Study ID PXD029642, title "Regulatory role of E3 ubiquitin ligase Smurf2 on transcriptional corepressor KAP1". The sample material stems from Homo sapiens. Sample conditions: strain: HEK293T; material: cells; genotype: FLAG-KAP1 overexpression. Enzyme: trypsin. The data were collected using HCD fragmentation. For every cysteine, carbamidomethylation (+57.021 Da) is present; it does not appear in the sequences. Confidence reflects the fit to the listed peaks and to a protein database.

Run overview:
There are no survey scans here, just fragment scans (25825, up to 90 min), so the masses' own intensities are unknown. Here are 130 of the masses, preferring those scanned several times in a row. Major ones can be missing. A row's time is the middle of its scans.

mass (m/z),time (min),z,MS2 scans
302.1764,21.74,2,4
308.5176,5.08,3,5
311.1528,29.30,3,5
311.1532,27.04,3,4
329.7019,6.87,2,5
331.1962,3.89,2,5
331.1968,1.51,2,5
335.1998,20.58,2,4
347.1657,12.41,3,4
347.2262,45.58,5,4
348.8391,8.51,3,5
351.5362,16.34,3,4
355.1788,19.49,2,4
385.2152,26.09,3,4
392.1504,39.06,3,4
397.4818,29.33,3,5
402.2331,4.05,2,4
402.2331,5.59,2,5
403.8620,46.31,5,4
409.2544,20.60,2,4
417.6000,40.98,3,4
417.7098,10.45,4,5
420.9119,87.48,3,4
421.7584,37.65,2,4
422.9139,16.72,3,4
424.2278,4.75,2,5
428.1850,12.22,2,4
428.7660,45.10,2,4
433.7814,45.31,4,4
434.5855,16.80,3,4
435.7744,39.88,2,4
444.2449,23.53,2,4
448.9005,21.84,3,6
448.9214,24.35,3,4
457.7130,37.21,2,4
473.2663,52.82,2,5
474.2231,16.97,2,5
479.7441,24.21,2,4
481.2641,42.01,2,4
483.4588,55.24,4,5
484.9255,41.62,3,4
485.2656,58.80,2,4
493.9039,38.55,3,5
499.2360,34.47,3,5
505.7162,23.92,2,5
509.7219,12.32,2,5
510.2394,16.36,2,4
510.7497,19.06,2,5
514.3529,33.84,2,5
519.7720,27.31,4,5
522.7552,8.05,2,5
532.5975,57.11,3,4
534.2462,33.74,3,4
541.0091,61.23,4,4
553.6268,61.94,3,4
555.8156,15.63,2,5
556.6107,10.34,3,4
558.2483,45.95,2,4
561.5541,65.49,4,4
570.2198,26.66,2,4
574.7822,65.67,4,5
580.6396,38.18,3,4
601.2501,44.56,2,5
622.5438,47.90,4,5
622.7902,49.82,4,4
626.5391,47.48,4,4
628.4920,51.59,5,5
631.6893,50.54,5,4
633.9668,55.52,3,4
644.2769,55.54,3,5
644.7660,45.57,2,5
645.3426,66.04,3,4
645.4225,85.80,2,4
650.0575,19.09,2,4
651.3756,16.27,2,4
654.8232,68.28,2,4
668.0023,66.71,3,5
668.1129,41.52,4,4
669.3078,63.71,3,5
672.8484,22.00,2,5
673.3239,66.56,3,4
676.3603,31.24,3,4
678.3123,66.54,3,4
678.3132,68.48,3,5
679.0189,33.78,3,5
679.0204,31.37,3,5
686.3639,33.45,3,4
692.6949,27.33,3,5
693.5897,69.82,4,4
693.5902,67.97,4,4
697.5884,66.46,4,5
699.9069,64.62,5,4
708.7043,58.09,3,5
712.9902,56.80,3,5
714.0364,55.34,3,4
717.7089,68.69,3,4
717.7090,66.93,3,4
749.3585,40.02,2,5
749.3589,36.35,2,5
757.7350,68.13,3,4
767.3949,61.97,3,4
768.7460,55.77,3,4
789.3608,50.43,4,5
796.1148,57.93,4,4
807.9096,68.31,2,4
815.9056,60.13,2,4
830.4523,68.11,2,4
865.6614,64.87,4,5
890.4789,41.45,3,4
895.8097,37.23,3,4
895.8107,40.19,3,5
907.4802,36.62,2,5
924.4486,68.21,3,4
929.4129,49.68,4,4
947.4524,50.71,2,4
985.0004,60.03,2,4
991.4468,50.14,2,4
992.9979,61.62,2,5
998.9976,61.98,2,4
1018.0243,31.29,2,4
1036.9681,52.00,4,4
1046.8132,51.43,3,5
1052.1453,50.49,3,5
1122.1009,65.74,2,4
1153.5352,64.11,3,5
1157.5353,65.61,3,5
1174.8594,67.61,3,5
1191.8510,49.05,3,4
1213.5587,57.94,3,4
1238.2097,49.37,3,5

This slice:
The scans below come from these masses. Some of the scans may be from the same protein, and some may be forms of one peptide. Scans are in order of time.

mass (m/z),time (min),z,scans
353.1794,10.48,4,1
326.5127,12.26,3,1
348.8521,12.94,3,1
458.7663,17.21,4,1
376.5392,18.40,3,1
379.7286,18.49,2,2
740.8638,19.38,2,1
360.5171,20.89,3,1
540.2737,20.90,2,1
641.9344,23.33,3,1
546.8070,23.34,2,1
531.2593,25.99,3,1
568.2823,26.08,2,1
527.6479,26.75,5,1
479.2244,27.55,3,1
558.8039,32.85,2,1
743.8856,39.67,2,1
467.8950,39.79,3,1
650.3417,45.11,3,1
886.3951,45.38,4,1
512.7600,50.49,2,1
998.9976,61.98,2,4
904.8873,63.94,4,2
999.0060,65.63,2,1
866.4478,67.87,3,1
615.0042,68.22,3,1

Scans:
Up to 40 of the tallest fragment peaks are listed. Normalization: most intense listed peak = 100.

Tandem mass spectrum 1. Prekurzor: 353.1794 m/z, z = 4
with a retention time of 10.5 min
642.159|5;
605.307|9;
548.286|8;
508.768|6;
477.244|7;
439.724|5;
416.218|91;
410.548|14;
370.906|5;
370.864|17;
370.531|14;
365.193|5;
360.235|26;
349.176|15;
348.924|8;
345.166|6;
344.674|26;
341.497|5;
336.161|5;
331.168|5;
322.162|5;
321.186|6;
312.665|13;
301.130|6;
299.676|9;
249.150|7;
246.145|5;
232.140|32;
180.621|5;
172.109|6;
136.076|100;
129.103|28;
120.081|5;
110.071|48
Assigned peaks: 232.140 is y2 +GR, 360.235 is y3 +K, 180.621 is y3^2+, 249.150 is y4^2+ +H, 299.676 is y5^2+ +T, 477.244 is y8^2+ +PEE, 370.531 is y9^3+ +R, 416.218 is y10^3+ +H, 301.130 is b2 +YH, 172.109 is y3-NH3^2+, 348.924 is p-NH3^4+, 110.071 is H immonium, 136.076 is Y immonium, 370.864 is y9^3+ isotope
Potential peptides:
1. YHRPEETHKGR: 0.90

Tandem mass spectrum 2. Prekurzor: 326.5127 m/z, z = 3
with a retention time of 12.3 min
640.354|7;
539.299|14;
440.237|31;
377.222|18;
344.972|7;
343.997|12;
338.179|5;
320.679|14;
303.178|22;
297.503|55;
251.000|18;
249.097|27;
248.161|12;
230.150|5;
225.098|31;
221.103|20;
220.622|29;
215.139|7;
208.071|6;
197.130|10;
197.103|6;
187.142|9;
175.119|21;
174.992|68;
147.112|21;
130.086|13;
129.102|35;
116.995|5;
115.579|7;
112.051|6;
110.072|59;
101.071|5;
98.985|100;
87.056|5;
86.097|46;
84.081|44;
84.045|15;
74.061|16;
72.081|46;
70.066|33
Assigned peaks: 175.119 is y1 +R, 303.178 is y2 +Q, 440.237 is y3 +H, 220.622 is y3^2+, 539.299 is y4 +V, 640.354 is y5 +T, 320.679 is y5^2+, 377.222 is y6^2+ +L, 297.503 is y7^3+ +H, 225.098 is b2 +SH, 338.179 is b3 +L, 197.103 is a2, 72.081 is V immonium, 74.061 is T immonium, 84.045 is Q-NH3 immonium, 86.097 is L/I immonium, 101.071 is Q immonium, 110.072 is H immonium
Potential peptides:
1. SHLTVHQR: 0.99

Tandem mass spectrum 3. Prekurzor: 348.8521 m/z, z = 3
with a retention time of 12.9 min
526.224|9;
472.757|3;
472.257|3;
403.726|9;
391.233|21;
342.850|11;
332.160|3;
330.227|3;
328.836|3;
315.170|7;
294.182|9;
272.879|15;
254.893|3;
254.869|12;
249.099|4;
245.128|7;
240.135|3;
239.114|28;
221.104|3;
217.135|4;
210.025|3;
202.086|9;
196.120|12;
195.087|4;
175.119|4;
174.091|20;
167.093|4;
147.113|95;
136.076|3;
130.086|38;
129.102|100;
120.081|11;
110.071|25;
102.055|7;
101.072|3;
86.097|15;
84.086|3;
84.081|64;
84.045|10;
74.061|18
Assigned peaks: 147.113 is y1 +K, 74.061 is y1^2+, 294.182 is y2 +F, 391.233 is y3 +P, 196.120 is y3^2+, 403.726 is y7^2+, 472.257 is y8^2+ +H, 315.170 is y8^3+, 239.114 is b2 +TH, 526.224 is b5 +TGE, 129.102 is y1-H2O, 130.086 is y1-NH3, 221.104 is b2-H2O, 342.850 is p-H2O^3+, 217.135 is internal-PF-CO, 245.128 is internal-PF, 84.045 is E-H2O immonium, 84.081 is K-NH3 immonium, 102.055 is E immonium, 110.071 is H immonium, 120.081 is F immonium, 472.757 is y8^2+ isotope
Potential peptides:
1. THTGEKPFK: 0.90

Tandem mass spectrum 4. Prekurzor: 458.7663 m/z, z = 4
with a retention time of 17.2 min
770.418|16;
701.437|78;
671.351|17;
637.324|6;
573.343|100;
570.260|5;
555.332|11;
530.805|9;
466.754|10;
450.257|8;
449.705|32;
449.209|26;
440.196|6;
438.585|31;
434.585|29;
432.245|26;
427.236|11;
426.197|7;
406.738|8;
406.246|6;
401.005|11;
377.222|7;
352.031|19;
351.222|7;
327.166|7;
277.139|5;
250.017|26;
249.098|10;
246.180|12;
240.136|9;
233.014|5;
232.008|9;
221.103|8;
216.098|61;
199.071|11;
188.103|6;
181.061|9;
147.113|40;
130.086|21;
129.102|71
Assigned peaks: none
Potential peptides: unassigned

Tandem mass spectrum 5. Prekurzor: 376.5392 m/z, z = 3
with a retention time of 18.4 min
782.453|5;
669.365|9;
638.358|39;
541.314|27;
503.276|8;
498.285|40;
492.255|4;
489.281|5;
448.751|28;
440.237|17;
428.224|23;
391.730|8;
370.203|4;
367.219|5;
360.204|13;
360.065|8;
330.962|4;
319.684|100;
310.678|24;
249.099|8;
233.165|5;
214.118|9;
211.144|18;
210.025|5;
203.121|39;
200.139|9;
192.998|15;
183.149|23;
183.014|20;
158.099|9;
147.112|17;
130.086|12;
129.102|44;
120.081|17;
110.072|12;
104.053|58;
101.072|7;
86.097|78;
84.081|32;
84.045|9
Assigned peaks: 147.112 is y1 +K, 669.365 is y5, 782.453 is y6 +L, 391.730 is y6^2+, 448.751 is y7^2+ +N, 498.285 is y8^2+ +V, 129.102 is y1-H2O, 130.086 is y1-NH3, 489.281 is y8-H2O^2+, 440.237 is b4-H2O, 203.121 is a2, 370.203 is p-H2O^3+, 214.118 is internal-VN, 84.045 is E-H2O immonium, 84.081 is K-NH3 immonium, 86.097 is L/I immonium, 101.072 is Q immonium, 104.053 is M immonium, 110.072 is H immonium
Potential peptides:
1. MVNLKEHQK picked at isotope +1: 0.99

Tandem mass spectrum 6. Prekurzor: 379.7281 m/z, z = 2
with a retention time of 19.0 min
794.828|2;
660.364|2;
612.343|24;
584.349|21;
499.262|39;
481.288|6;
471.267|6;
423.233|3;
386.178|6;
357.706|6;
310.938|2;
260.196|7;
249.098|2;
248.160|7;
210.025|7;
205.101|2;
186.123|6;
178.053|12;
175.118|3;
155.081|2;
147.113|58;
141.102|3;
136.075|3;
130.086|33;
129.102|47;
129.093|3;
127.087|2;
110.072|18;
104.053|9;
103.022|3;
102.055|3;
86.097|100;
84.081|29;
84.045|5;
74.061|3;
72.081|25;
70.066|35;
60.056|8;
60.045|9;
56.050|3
Assigned peaks: none
Potential peptides: no reliable match

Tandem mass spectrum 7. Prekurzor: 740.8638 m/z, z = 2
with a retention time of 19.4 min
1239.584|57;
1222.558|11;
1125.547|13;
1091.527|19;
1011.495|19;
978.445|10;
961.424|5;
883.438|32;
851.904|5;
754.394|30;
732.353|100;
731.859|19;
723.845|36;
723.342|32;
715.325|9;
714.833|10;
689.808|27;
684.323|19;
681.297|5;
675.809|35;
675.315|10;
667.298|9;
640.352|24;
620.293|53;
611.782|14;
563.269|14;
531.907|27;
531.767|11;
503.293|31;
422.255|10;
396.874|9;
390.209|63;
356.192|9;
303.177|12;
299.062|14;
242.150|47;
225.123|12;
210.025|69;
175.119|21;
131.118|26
Assigned peaks: 175.119 is y1 +R, 303.177 is y2 +Q, 390.209 is y3 +S, 503.293 is y4 +L, 640.352 is y5 +H, 754.394 is y6 +N, 883.438 is y7 +E, 1011.495 is y8 +Q, 1125.547 is y9 +N, 563.269 is y9^2+, 1239.584 is y10 +N, 620.293 is y10^2+, 684.323 is y11^2+ +Q, 242.150 is b2 +LQ, 356.192 is b3 +N, 978.445 is b8, 1091.527 is b9 +L, 1222.558 is y10-NH3, 611.782 is y10-NH3^2+, 675.315 is y11-H2O^2+, 675.809 is y11-NH3^2+, 225.123 is b2-NH3, 731.859 is p-H2O^2+, 732.353 is p-NH3^2+
Potential peptides:
1. LQNNQENHLSQR: 0.99

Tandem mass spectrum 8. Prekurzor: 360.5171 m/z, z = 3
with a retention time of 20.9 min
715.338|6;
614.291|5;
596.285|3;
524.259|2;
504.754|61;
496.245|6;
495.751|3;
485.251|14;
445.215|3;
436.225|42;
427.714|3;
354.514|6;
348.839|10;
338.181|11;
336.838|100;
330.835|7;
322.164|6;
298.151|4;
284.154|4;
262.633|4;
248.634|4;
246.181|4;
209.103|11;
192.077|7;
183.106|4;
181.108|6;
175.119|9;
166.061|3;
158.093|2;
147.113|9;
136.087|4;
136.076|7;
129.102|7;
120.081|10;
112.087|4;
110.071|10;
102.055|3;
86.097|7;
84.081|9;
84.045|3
Assigned peaks: 175.119 is y1 +R, 338.181 is y2 +Y, 485.251 is y3 +F, 614.291 is y4 +E, 715.338 is y5 +T, 436.225 is y6^2+ +R, 504.754 is y7^2+ +H, 336.838 is y7^3+, 209.103 is b2 +AH, 183.106 is b3^2+ +R, 298.151 is b5^2+ +TE, 158.093 is y1-NH3, 596.285 is y4-H2O, 427.714 is y6-NH3^2+, 495.751 is y7-H2O^2+, 496.245 is y7-NH3^2+, 181.108 is a2, 354.514 is p-H2O^3+, 524.259 is internal-HRTE, 84.045 is E-H2O immonium, 102.055 is E immonium, 110.071 is H immonium, 112.087 is R-NH3 immonium, 120.081 is F immonium, 136.076 is Y immonium
Potential peptides:
1. AHRTEFYR: 0.99

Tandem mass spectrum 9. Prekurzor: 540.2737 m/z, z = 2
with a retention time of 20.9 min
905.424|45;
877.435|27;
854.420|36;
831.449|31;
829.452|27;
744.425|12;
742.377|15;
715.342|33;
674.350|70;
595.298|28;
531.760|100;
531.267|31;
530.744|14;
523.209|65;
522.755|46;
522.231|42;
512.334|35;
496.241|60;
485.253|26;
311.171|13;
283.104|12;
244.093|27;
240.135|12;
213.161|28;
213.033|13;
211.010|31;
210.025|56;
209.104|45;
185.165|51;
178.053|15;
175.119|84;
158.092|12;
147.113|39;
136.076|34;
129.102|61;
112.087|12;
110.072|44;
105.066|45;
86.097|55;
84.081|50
Same neutral mass as scan 8, at another charge and at about the same time. Recurring here: scan 8's b2, y1, y3 and y5.
Assigned peaks: 175.119 is y1 +R, 485.253 is y3 +FY, 715.342 is y5 +TE, 209.104 is b2 +AH, 595.298 is b5 +RTE, 742.377 is b6 +F, 905.424 is b7 +Y, 158.092 is y1-NH3, 854.420 is y6-NH3, 496.241 is y7-NH3^2+, 877.435 is a7, 531.267 is p-H2O^2+, 531.760 is p-NH3^2+, 110.072 is H immonium, 112.087 is R-NH3 immonium, 136.076 is Y immonium
Potential peptides:
1. AHRTEFYR: 0.98

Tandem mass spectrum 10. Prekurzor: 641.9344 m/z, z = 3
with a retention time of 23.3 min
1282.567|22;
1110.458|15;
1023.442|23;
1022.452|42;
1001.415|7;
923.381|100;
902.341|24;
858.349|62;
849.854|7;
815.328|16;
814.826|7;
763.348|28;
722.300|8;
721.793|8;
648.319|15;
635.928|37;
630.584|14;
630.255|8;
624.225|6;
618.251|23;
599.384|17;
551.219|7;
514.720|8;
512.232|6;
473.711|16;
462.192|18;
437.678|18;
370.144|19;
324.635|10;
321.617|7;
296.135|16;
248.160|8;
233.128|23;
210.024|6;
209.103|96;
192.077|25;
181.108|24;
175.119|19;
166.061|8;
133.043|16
Assigned peaks: 175.119 is y1 +R, 648.319 is y5, 763.348 is y6 +D, 923.381 is y7 +C, 462.192 is y7^2+, 1022.452 is y8 +V, 1282.567 is y10 +PY, 721.793 is y11^2+ +C, 814.826 is y13^2+ +GE, 858.349 is y14^2+ +S, 618.251 is y15^3+ +H, 209.103 is b2 +AH, 296.135 is b3 +S, 321.617 is b6^2+ +GEC, 370.144 is b7^2+ +P, 902.341 is b8 +Y, 1001.415 is b9 +V, 624.225 is b6-H2O, 181.108 is a2, 635.928 is p-H2O^3+, 133.043 is C(cam) immonium, 722.300 is y11^2+ isotope
Potential peptides:
1. AHSGECPYVCDQCGKR: 0.99

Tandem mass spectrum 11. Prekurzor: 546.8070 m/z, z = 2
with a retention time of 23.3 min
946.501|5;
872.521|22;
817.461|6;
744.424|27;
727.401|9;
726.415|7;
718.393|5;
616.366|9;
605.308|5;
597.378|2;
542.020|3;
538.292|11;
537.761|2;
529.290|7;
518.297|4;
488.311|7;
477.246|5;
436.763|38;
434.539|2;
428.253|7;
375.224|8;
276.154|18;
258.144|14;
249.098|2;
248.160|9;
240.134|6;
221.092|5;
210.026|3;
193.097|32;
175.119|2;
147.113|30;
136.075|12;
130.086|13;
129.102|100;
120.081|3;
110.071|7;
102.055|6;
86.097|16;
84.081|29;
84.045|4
Assigned peaks: 147.113 is y1 +K, 276.154 is y2 +E, 375.224 is y3 +V, 488.311 is y4 +L, 616.366 is y5 +Q, 744.424 is y6 +Q, 872.521 is y7 +K, 436.763 is y7^2+, 518.297 is y8^2+ +Y, 221.092 is b2 +GY, 477.246 is b4 +KQ, 605.308 is b5 +Q, 718.393 is b6 +L, 817.461 is b7 +V, 946.501 is b8 +E, 129.102 is y1-H2O, 130.086 is y1-NH3, 258.144 is y2-H2O, 726.415 is y6-H2O, 727.401 is y6-NH3, 428.253 is y7-NH3^2+, 193.097 is a2, 538.292 is p-NH3^2+, 84.045 is E-H2O immonium, 84.081 is K-NH3 immonium, 86.097 is L/I immonium, 102.055 is E immonium, 136.075 is Y immonium
Potential peptides:
1. GYKQQLVEK: 0.99

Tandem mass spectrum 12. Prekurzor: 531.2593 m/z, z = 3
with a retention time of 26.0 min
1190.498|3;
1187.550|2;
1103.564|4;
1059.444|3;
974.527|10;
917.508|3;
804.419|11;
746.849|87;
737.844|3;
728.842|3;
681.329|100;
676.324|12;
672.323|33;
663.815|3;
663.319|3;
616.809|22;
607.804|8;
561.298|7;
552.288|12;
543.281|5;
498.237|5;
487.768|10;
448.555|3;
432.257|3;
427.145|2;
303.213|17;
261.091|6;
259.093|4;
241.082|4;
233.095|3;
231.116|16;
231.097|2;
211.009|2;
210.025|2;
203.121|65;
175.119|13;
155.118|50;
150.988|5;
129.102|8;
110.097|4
Assigned peaks: 175.119 is y1 +R, 303.213 is y2 +K, 432.257 is y3 +E, 561.298 is y4 +E, 676.324 is y5 +D, 804.419 is y6 +K, 917.508 is y7 +L, 974.527 is y8 +G, 487.768 is y8^2+, 1103.564 is y9 +E, 552.288 is y9^2+, 616.809 is y10^2+ +E, 681.329 is y11^2+ +E, 746.849 is y12^2+ +M, 498.237 is y12^3+, 231.116 is b2 +VM, 607.804 is y10-H2O^2+, 672.323 is y11-H2O^2+, 737.844 is y12-H2O^2+, 203.121 is a2, 231.097 is internal-EE-CO, 233.095 is internal-ME-CO, 241.082 is internal-EE-H2O, 259.093 is internal-EE, 261.091 is internal-ME
Potential peptides:
1. VMEEEGLKDEEKR: 0.99

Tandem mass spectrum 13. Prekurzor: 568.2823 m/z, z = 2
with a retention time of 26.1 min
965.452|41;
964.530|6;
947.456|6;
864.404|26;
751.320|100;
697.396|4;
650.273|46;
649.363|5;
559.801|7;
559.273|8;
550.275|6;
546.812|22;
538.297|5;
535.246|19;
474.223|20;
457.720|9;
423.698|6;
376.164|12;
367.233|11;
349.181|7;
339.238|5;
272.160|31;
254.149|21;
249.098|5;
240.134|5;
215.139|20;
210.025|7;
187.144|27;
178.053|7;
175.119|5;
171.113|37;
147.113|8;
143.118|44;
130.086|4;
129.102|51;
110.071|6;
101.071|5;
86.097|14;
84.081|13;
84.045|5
Assigned peaks: 175.119 is y1 +R, 349.181 is y3 +SS, 535.246 is y5 +GE, 650.273 is y6 +N(deam), 751.320 is y7 +T, 376.164 is y7^2+, 864.404 is y8 +L, 965.452 is y9 +T, 171.113 is b2 +AV, 272.160 is b3 +T, 423.698 is y8-H2O^2+, 474.223 is y9-H2O^2+, 254.149 is b3-H2O, 367.233 is b4-H2O, 143.118 is a2, 559.273 is p-H2O^2+, 187.144 is internal-TL-CO, 215.139 is internal-TL, 84.045 is E-H2O immonium, 86.097 is L/I immonium
Potential peptides:
1. AVTLTN(deam)GESSR: 0.99

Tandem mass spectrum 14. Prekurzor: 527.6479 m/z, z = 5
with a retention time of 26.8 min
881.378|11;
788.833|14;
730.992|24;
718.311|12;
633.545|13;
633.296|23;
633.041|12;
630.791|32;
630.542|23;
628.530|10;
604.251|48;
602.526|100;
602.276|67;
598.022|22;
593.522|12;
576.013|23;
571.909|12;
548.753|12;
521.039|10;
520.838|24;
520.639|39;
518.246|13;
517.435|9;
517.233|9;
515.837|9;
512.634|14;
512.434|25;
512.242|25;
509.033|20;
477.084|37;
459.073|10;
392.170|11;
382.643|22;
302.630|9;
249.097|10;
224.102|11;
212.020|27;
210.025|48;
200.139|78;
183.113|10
Assigned peaks: 392.170 is y3 +CGR, 604.251 is y5 +PD, 302.630 is y5^2+, 382.643 is y6^2+ +C, 788.833 is y13^2+, 571.909 is y14^3+ +H, 730.992 is y18^3+, 200.139 is a2
Potential peptides:
1. NLSQHQVIHTGEKPYHCPDCGR picked at isotope +1: 0.65
2. something else: 0.35

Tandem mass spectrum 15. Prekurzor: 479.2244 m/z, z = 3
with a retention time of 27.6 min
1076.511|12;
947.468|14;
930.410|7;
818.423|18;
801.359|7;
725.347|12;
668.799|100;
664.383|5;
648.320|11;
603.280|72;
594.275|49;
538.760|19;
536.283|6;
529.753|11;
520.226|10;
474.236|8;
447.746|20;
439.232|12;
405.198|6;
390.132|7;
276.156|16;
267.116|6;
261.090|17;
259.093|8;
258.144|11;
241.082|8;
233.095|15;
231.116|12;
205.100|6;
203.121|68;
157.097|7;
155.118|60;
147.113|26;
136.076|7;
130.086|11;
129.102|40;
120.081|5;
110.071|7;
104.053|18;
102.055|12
Against scan 12, the neutral mass is about 156.10 Da lighter. The peaks in common include that scan's b2. Moved by the same mass: scan 12's y2 to 147.113 (y1 here), y3 to 276.156 (y2 here), y4 to 405.198 (y3 here), y5 to 520.226 (y4 here), y6 to 648.320 (y5 here).
Assigned peaks: 147.113 is y1 +K, 276.156 is y2 +E, 405.198 is y3 +E, 520.226 is y4 +D, 648.320 is y5 +K, 818.423 is y7 +GL, 947.468 is y8 +E, 474.236 is y8^2+, 1076.511 is y9 +E, 538.760 is y9^2+, 603.280 is y10^2+ +E, 668.799 is y11^2+ +M, 231.116 is b2 +VM, 129.102 is y1-H2O, 130.086 is y1-NH3, 258.144 is y2-H2O, 529.753 is y9-H2O^2+, 594.275 is y10-H2O^2+, 203.121 is a2, 233.095 is internal-ME-CO, 241.082 is internal-EE-H2O, 259.093 is internal-EE, 261.090 is internal-ME, 390.132 is internal-MEE, 102.055 is E immonium, 104.053 is M immonium
Potential peptides:
1. VMEEEGLKDEEK: 0.99

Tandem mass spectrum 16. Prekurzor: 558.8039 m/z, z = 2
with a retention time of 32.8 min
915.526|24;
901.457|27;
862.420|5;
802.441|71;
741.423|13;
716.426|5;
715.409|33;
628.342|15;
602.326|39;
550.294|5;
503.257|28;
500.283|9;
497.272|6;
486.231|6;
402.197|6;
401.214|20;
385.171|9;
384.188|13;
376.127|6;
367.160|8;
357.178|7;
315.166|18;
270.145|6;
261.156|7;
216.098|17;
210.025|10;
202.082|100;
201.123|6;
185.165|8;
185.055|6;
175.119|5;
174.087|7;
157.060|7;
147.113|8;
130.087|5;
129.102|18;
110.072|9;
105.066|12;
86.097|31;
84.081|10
Assigned peaks: 147.113 is y1 +K, 261.156 is y2 +N, 503.257 is y4 +NQ, 602.326 is y5 +V, 715.409 is y6 +L, 802.441 is y7 +S, 915.526 is y8 +L, 202.082 is b2 +SN, 315.166 is b3 +L, 402.197 is b4 +S, 129.102 is y1-H2O, 130.087 is y1-NH3, 486.231 is y4-NH3, 185.055 is b2-NH3, 384.188 is b4-H2O, 385.171 is b4-NH3, 497.272 is b5-H2O, 174.087 is a2, 550.294 is p-NH3^2+, 201.123 is internal-LS, 84.081 is K-NH3 immonium, 86.097 is L/I immonium
Potential peptides:
1. SNLSLVNQNK: 0.99

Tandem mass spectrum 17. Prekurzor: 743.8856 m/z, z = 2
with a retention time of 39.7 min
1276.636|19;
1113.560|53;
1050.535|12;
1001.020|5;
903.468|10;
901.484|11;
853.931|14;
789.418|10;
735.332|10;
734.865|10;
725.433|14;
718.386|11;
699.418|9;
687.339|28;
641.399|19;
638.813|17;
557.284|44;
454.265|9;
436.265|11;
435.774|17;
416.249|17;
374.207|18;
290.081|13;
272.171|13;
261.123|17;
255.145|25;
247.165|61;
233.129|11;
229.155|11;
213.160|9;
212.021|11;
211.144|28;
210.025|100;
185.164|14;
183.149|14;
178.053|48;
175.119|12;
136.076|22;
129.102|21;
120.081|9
Assigned peaks: 416.249 is y4, 641.399 is y6 +PK, 901.484 is y8 +ME, 1113.560 is y10 +PD, 557.284 is y10^2+, 1276.636 is y11 +Y, 638.813 is y11^2+, 687.339 is y12^2+ +P, 211.144 is b2 +IP, 374.207 is b3 +Y, 129.102 is y1-H2O, 183.149 is a2, 136.076 is Y immonium
Potential peptides:
1. IPYPDMEPKPATK: 0.99

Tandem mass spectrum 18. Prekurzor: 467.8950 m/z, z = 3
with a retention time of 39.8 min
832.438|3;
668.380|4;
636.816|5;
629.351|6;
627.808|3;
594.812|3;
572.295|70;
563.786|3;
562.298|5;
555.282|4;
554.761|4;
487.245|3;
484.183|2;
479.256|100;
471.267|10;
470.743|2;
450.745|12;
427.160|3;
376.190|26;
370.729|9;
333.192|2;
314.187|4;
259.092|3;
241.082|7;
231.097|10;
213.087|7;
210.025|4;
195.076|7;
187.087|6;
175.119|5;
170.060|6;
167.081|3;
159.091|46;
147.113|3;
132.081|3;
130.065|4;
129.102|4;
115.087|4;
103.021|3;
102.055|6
Assigned peaks: 175.119 is y1 +R, 471.267 is y4 +PAQ, 314.187 is y5^2+ +R, 370.729 is y6^2+ +L, 450.745 is y7^2+ +C, 479.256 is y8^2+ +G, 572.295 is y9^2+ +W, 636.816 is y10^2+ +E, 259.092 is b2 +EE, 470.743 is y8-NH3^2+, 563.786 is y9-NH3^2+, 627.808 is y10-H2O^2+, 241.082 is b2-H2O, 427.160 is b3-H2O, 484.183 is b4-H2O, 102.055 is a1, 231.097 is a2, 487.245 is internal-GCLR, 159.091 is W immonium
Potential peptides:
1. EEWGCLRPAQR: 0.99

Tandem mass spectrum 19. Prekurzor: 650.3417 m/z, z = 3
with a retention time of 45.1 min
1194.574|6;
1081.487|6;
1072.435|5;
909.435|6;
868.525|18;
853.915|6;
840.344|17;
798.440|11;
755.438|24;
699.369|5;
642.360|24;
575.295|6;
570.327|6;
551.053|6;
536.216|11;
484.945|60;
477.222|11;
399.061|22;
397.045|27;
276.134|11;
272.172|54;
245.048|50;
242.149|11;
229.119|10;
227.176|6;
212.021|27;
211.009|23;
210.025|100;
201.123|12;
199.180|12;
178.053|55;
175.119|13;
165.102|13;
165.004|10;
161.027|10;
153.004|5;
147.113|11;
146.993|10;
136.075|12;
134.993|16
Assigned peaks: 147.113 is y1 +K, 642.360 is y6, 755.438 is y7 +I, 868.525 is y8 +I, 840.344 is b7, 477.222 is b8^2+ +L, 1081.487 is b9 +Q, 1194.574 is b10 +I
Potential peptides:
1. (pyro)-QQDKNENLQIISVAHTK: 0.90

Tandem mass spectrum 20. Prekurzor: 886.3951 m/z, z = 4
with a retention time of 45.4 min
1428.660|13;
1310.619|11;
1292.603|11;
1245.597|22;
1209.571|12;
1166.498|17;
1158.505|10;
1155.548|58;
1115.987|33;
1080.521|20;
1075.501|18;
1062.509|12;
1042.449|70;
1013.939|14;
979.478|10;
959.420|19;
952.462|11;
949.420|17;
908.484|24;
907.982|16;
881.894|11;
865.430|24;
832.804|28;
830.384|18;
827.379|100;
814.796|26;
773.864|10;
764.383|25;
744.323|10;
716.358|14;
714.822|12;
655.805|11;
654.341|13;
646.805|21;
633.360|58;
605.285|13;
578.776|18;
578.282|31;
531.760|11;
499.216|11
Assigned peaks: 830.384 is y7, 959.420 is y8 +E, 1155.548 is y10 +PV, 578.282 is y10^2+, 1428.660 is y13 +GSE, 714.822 is y13^2+, 827.379 is y15^2+ +PQ, 949.420 is y17^2+ +ED, 1013.939 is y18^2+ +E, 1042.449 is y19^2+ +G, 1115.987 is y20^2+ +F, 744.323 is y20^3+, 1166.498 is y21^2+ +T, 764.383 is b6, 865.430 is b7 +T, 952.462 is b8 +S, 1080.521 is b9 +Q, 1209.571 is b10 +E, 605.285 is b10^2+, 1310.619 is b11 +T, 655.805 is b11^2+, 1062.509 is b9-H2O, 531.760 is b9-H2O^2+, 1292.603 is b11-H2O, 646.805 is b11-H2O^2+, 499.216 is internal-PQGSE
Potential peptides:
1. TEYKELTSQETFGEEDPQGSEPVEACDHISK picked at isotope +2: 0.90

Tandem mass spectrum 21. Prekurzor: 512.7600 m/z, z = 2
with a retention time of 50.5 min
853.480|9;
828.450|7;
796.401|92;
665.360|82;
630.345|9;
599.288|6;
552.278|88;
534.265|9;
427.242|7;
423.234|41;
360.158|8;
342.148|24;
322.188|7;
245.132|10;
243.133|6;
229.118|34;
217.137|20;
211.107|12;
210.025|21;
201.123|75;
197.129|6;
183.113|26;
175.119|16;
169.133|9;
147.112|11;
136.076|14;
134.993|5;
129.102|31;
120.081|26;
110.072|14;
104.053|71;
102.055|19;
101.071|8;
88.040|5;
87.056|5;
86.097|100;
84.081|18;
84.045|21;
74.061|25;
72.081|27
Assigned peaks: 175.119 is y1 +R, 322.188 is y2 +F, 423.234 is y3 +T, 552.278 is y4 +E, 665.360 is y5 +L, 796.401 is y6 +M, 229.118 is b2 +EV, 360.158 is b3 +M, 534.265 is y4-H2O, 211.107 is b2-H2O, 342.148 is b3-H2O, 102.055 is a1, 201.123 is a2, 217.137 is internal-ML-CO, 243.133 is internal-LE, 245.132 is internal-ML, 72.081 is V immonium, 74.061 is T immonium, 84.045 is E-H2O immonium, 86.097 is L/I immonium, 104.053 is M immonium, 120.081 is F immonium
Potential peptides:
1. EVMLETFR: 0.99

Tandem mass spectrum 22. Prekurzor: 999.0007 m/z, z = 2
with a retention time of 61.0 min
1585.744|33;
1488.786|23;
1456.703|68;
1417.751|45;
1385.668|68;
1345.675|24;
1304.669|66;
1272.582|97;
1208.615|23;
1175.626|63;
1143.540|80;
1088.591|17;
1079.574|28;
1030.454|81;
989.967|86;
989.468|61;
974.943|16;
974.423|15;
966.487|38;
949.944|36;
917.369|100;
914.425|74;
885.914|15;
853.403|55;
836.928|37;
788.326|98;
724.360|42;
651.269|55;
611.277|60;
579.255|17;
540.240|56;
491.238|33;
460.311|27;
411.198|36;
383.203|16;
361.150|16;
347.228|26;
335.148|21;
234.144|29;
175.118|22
Assigned peaks: 1175.626 is y11, 1304.669 is y12 +E, 1417.751 is y13 +L, 1488.786 is y14 +A
Potential peptides:
1. GSHPEALEVHVDPVGPLDK picked at isotope +1: 0.50
2. GGRPNELEPPM(ox)PTWRSR picked at isotope +1: 0.15
3. something else: 0.35
Different peptides fit this precursor.

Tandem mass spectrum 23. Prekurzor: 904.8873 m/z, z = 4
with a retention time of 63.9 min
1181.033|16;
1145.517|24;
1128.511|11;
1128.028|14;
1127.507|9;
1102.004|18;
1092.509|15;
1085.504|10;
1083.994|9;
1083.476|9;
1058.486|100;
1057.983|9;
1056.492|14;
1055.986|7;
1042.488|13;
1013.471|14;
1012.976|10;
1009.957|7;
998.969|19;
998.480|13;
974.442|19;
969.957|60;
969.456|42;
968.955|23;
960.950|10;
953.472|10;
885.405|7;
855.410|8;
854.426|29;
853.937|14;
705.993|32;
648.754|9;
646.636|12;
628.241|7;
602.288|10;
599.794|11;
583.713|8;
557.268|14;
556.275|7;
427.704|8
Assigned peaks: none
Potential peptides: no confident match

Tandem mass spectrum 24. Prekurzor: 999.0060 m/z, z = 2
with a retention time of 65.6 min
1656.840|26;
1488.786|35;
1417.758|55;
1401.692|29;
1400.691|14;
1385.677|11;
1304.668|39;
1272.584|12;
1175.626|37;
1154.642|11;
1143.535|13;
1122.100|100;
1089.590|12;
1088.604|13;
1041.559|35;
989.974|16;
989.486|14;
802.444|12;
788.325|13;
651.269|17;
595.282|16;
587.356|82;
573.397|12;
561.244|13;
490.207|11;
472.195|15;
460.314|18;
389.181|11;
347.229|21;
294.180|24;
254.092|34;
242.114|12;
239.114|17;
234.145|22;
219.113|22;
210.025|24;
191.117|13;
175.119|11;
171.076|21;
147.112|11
Assigned peaks: 147.112 is y1 +K, 1175.626 is y11, 1304.668 is y12 +E, 1417.758 is y13 +L, 1488.786 is y14 +A, 989.486 is p-H2O^2+
Potential peptides:
1. GSHPEALEVHVDPVGPLDK picked at isotope +1: 0.35
2. PTFLQSKYEGSVRQNSR: 0.20
3. something else: 0.45
Different peptides fit this precursor.

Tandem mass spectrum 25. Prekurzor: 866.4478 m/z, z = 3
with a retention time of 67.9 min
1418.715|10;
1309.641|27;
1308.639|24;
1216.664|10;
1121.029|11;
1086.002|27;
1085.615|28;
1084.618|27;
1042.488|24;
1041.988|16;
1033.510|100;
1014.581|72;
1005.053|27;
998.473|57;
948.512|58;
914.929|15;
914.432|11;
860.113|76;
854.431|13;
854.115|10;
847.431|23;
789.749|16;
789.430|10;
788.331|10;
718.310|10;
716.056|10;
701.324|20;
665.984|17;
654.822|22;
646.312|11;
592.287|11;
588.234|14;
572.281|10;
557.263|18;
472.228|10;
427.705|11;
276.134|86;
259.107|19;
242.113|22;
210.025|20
Assigned peaks: 1084.618 is y9, 948.512 is y18^2+, 1005.053 is y19^2+ +L, 701.324 is b6, 860.113 is p-H2O^3+, 1085.615 is y9 isotope
Potential peptides:
1. ETYGHLGALGCAGPKPALISWLER picked at isotope +1: 0.60
2. something else: 0.40

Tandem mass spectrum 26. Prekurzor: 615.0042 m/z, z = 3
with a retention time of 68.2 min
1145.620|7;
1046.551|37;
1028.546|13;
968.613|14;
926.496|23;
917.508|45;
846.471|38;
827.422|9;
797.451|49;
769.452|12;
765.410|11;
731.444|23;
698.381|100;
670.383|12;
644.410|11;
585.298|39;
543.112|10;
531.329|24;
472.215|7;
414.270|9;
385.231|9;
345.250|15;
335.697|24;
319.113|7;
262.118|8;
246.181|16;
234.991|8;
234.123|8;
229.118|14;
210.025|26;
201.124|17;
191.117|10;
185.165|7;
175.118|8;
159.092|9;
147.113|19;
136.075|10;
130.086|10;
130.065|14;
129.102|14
Assigned peaks: 147.113 is y1 +K, 246.181 is y2 +V, 345.250 is y3 +V, 531.329 is y4 +W, 644.410 is y5 +L, 731.444 is y6 +S, 846.471 is y7 +D, 917.508 is y8 +A, 1046.551 is y9 +E, 1145.620 is y10 +V, 472.215 is b4, 585.298 is b5 +I, 698.381 is b6 +L, 797.451 is b7 +V, 926.496 is b8 +E, 129.102 is y1-H2O, 130.086 is y1-NH3, 1028.546 is y9-H2O, 670.383 is a6, 769.452 is a7, 201.124 is internal-SL, 229.118 is internal-DI, 159.092 is W immonium
Potential peptides:
1. AERDILVEADSLWVVK: 0.99

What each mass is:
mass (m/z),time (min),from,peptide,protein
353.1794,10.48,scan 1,YHRPEETHKGR,CCAR1
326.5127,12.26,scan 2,SHLTVHQR,ZNF624 (or a close relative)
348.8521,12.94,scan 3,THTGEKPFK,ZNF624 (or a close relative)
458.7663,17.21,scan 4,unlabelled,-
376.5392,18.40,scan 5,MVNLKEHQK picked at isotope +1,ZNF624
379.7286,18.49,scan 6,unlabelled,-
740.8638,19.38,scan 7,LQNNQENHLSQR,ZNF624
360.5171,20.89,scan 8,AHRTEFYR,STK38 (or a close relative)
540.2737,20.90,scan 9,AHRTEFYR,STK38 (or a close relative)
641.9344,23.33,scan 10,AHSGECPYVCDQCGKR,ZNF689
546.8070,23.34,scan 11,GYKQQLVEK,CCAR1
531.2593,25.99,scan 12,VMEEEGLKDEEKR,STK38
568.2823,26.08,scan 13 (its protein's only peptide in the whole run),AVTLTN(deam)GESSR,ZNF34 (rests on one peptide)
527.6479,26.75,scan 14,NLSQHQVIHTGEKPYHCPDCGR picked at isotope +1 (uncertain),"ZNF689, if the peptide is right"
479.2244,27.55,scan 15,VMEEEGLKDEEK,STK38
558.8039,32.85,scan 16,SNLSLVNQNK,ZNF432 (or a close relative)
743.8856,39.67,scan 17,IPYPDMEPKPATK,ZNF624
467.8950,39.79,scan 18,EEWGCLRPAQR,ZNF689 (or a close relative)
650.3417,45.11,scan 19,(pyro)-QQDKNENLQIISVAHTK,ZNF354B
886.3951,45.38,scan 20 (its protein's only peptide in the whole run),TEYKELTSQETFGEEDPQGSEPVEACDHISK picked at isotope +2,ZNF34 (rests on one peptide)
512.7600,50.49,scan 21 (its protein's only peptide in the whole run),EVMLETFR,ZNF700 (or a close relative) (rests on one peptide)
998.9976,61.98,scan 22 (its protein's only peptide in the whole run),GSHPEALEVHVDPVGPLDK picked at isotope +1 (uncertain),"TMEM59L, if the peptide is right (rests on one peptide)"
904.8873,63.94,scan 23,unlabelled,-
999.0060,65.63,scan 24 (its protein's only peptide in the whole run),GSHPEALEVHVDPVGPLDK picked at isotope +1 (only a guess),"TMEM59L, if the peptide is right (rests on one peptide)"
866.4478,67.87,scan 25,ETYGHLGALGCAGPKPALISWLER picked at isotope +1 (uncertain),"ZNF689, if the peptide is right"
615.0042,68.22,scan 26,AERDILVEADSLWVVK,STK38

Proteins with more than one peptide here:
- Scans 1 and 11: 2 peptides of Cell division cycle and apoptosis regulator protein 1 (CCAR1, Q8IX12). These scans cover residues 550-560 and 592-600 of its 1150 residues.
- Scans 2, 3, 5, 7 and 17: 5 peptides of Zinc finger protein 624 (ZNF624, Q9P2J8). These scans cover residues 122-134, 178-189, 597-604, 624-632 and 717-725 of its 865 residues. 2 of the peptides could also come from a close relative.
- Scans 8, 9, 12, 15 and 26: 4 peptides of Serine/threonine-protein kinase 38 (STK38, Q15208). These scans cover residues 51-63, 136-151 and 240-247 of its 465 residues. 1 of the peptides could also come from a close relative.
- Scans 10 and 18: 2 peptides of Zinc finger protein 689 (ZNF689, Q96CS4). These scans cover residues 41-51 and 198-213 of its 500 residues. 1 of the peptides could also come from a close relative. Scans 14 and 25 may belong here too.
- Scans 13 and 20: 2 peptides of Zinc finger protein 34 (ZNF34, Q8IZ26). These scans cover residues 120-150 and 166-176 of its 560 residues.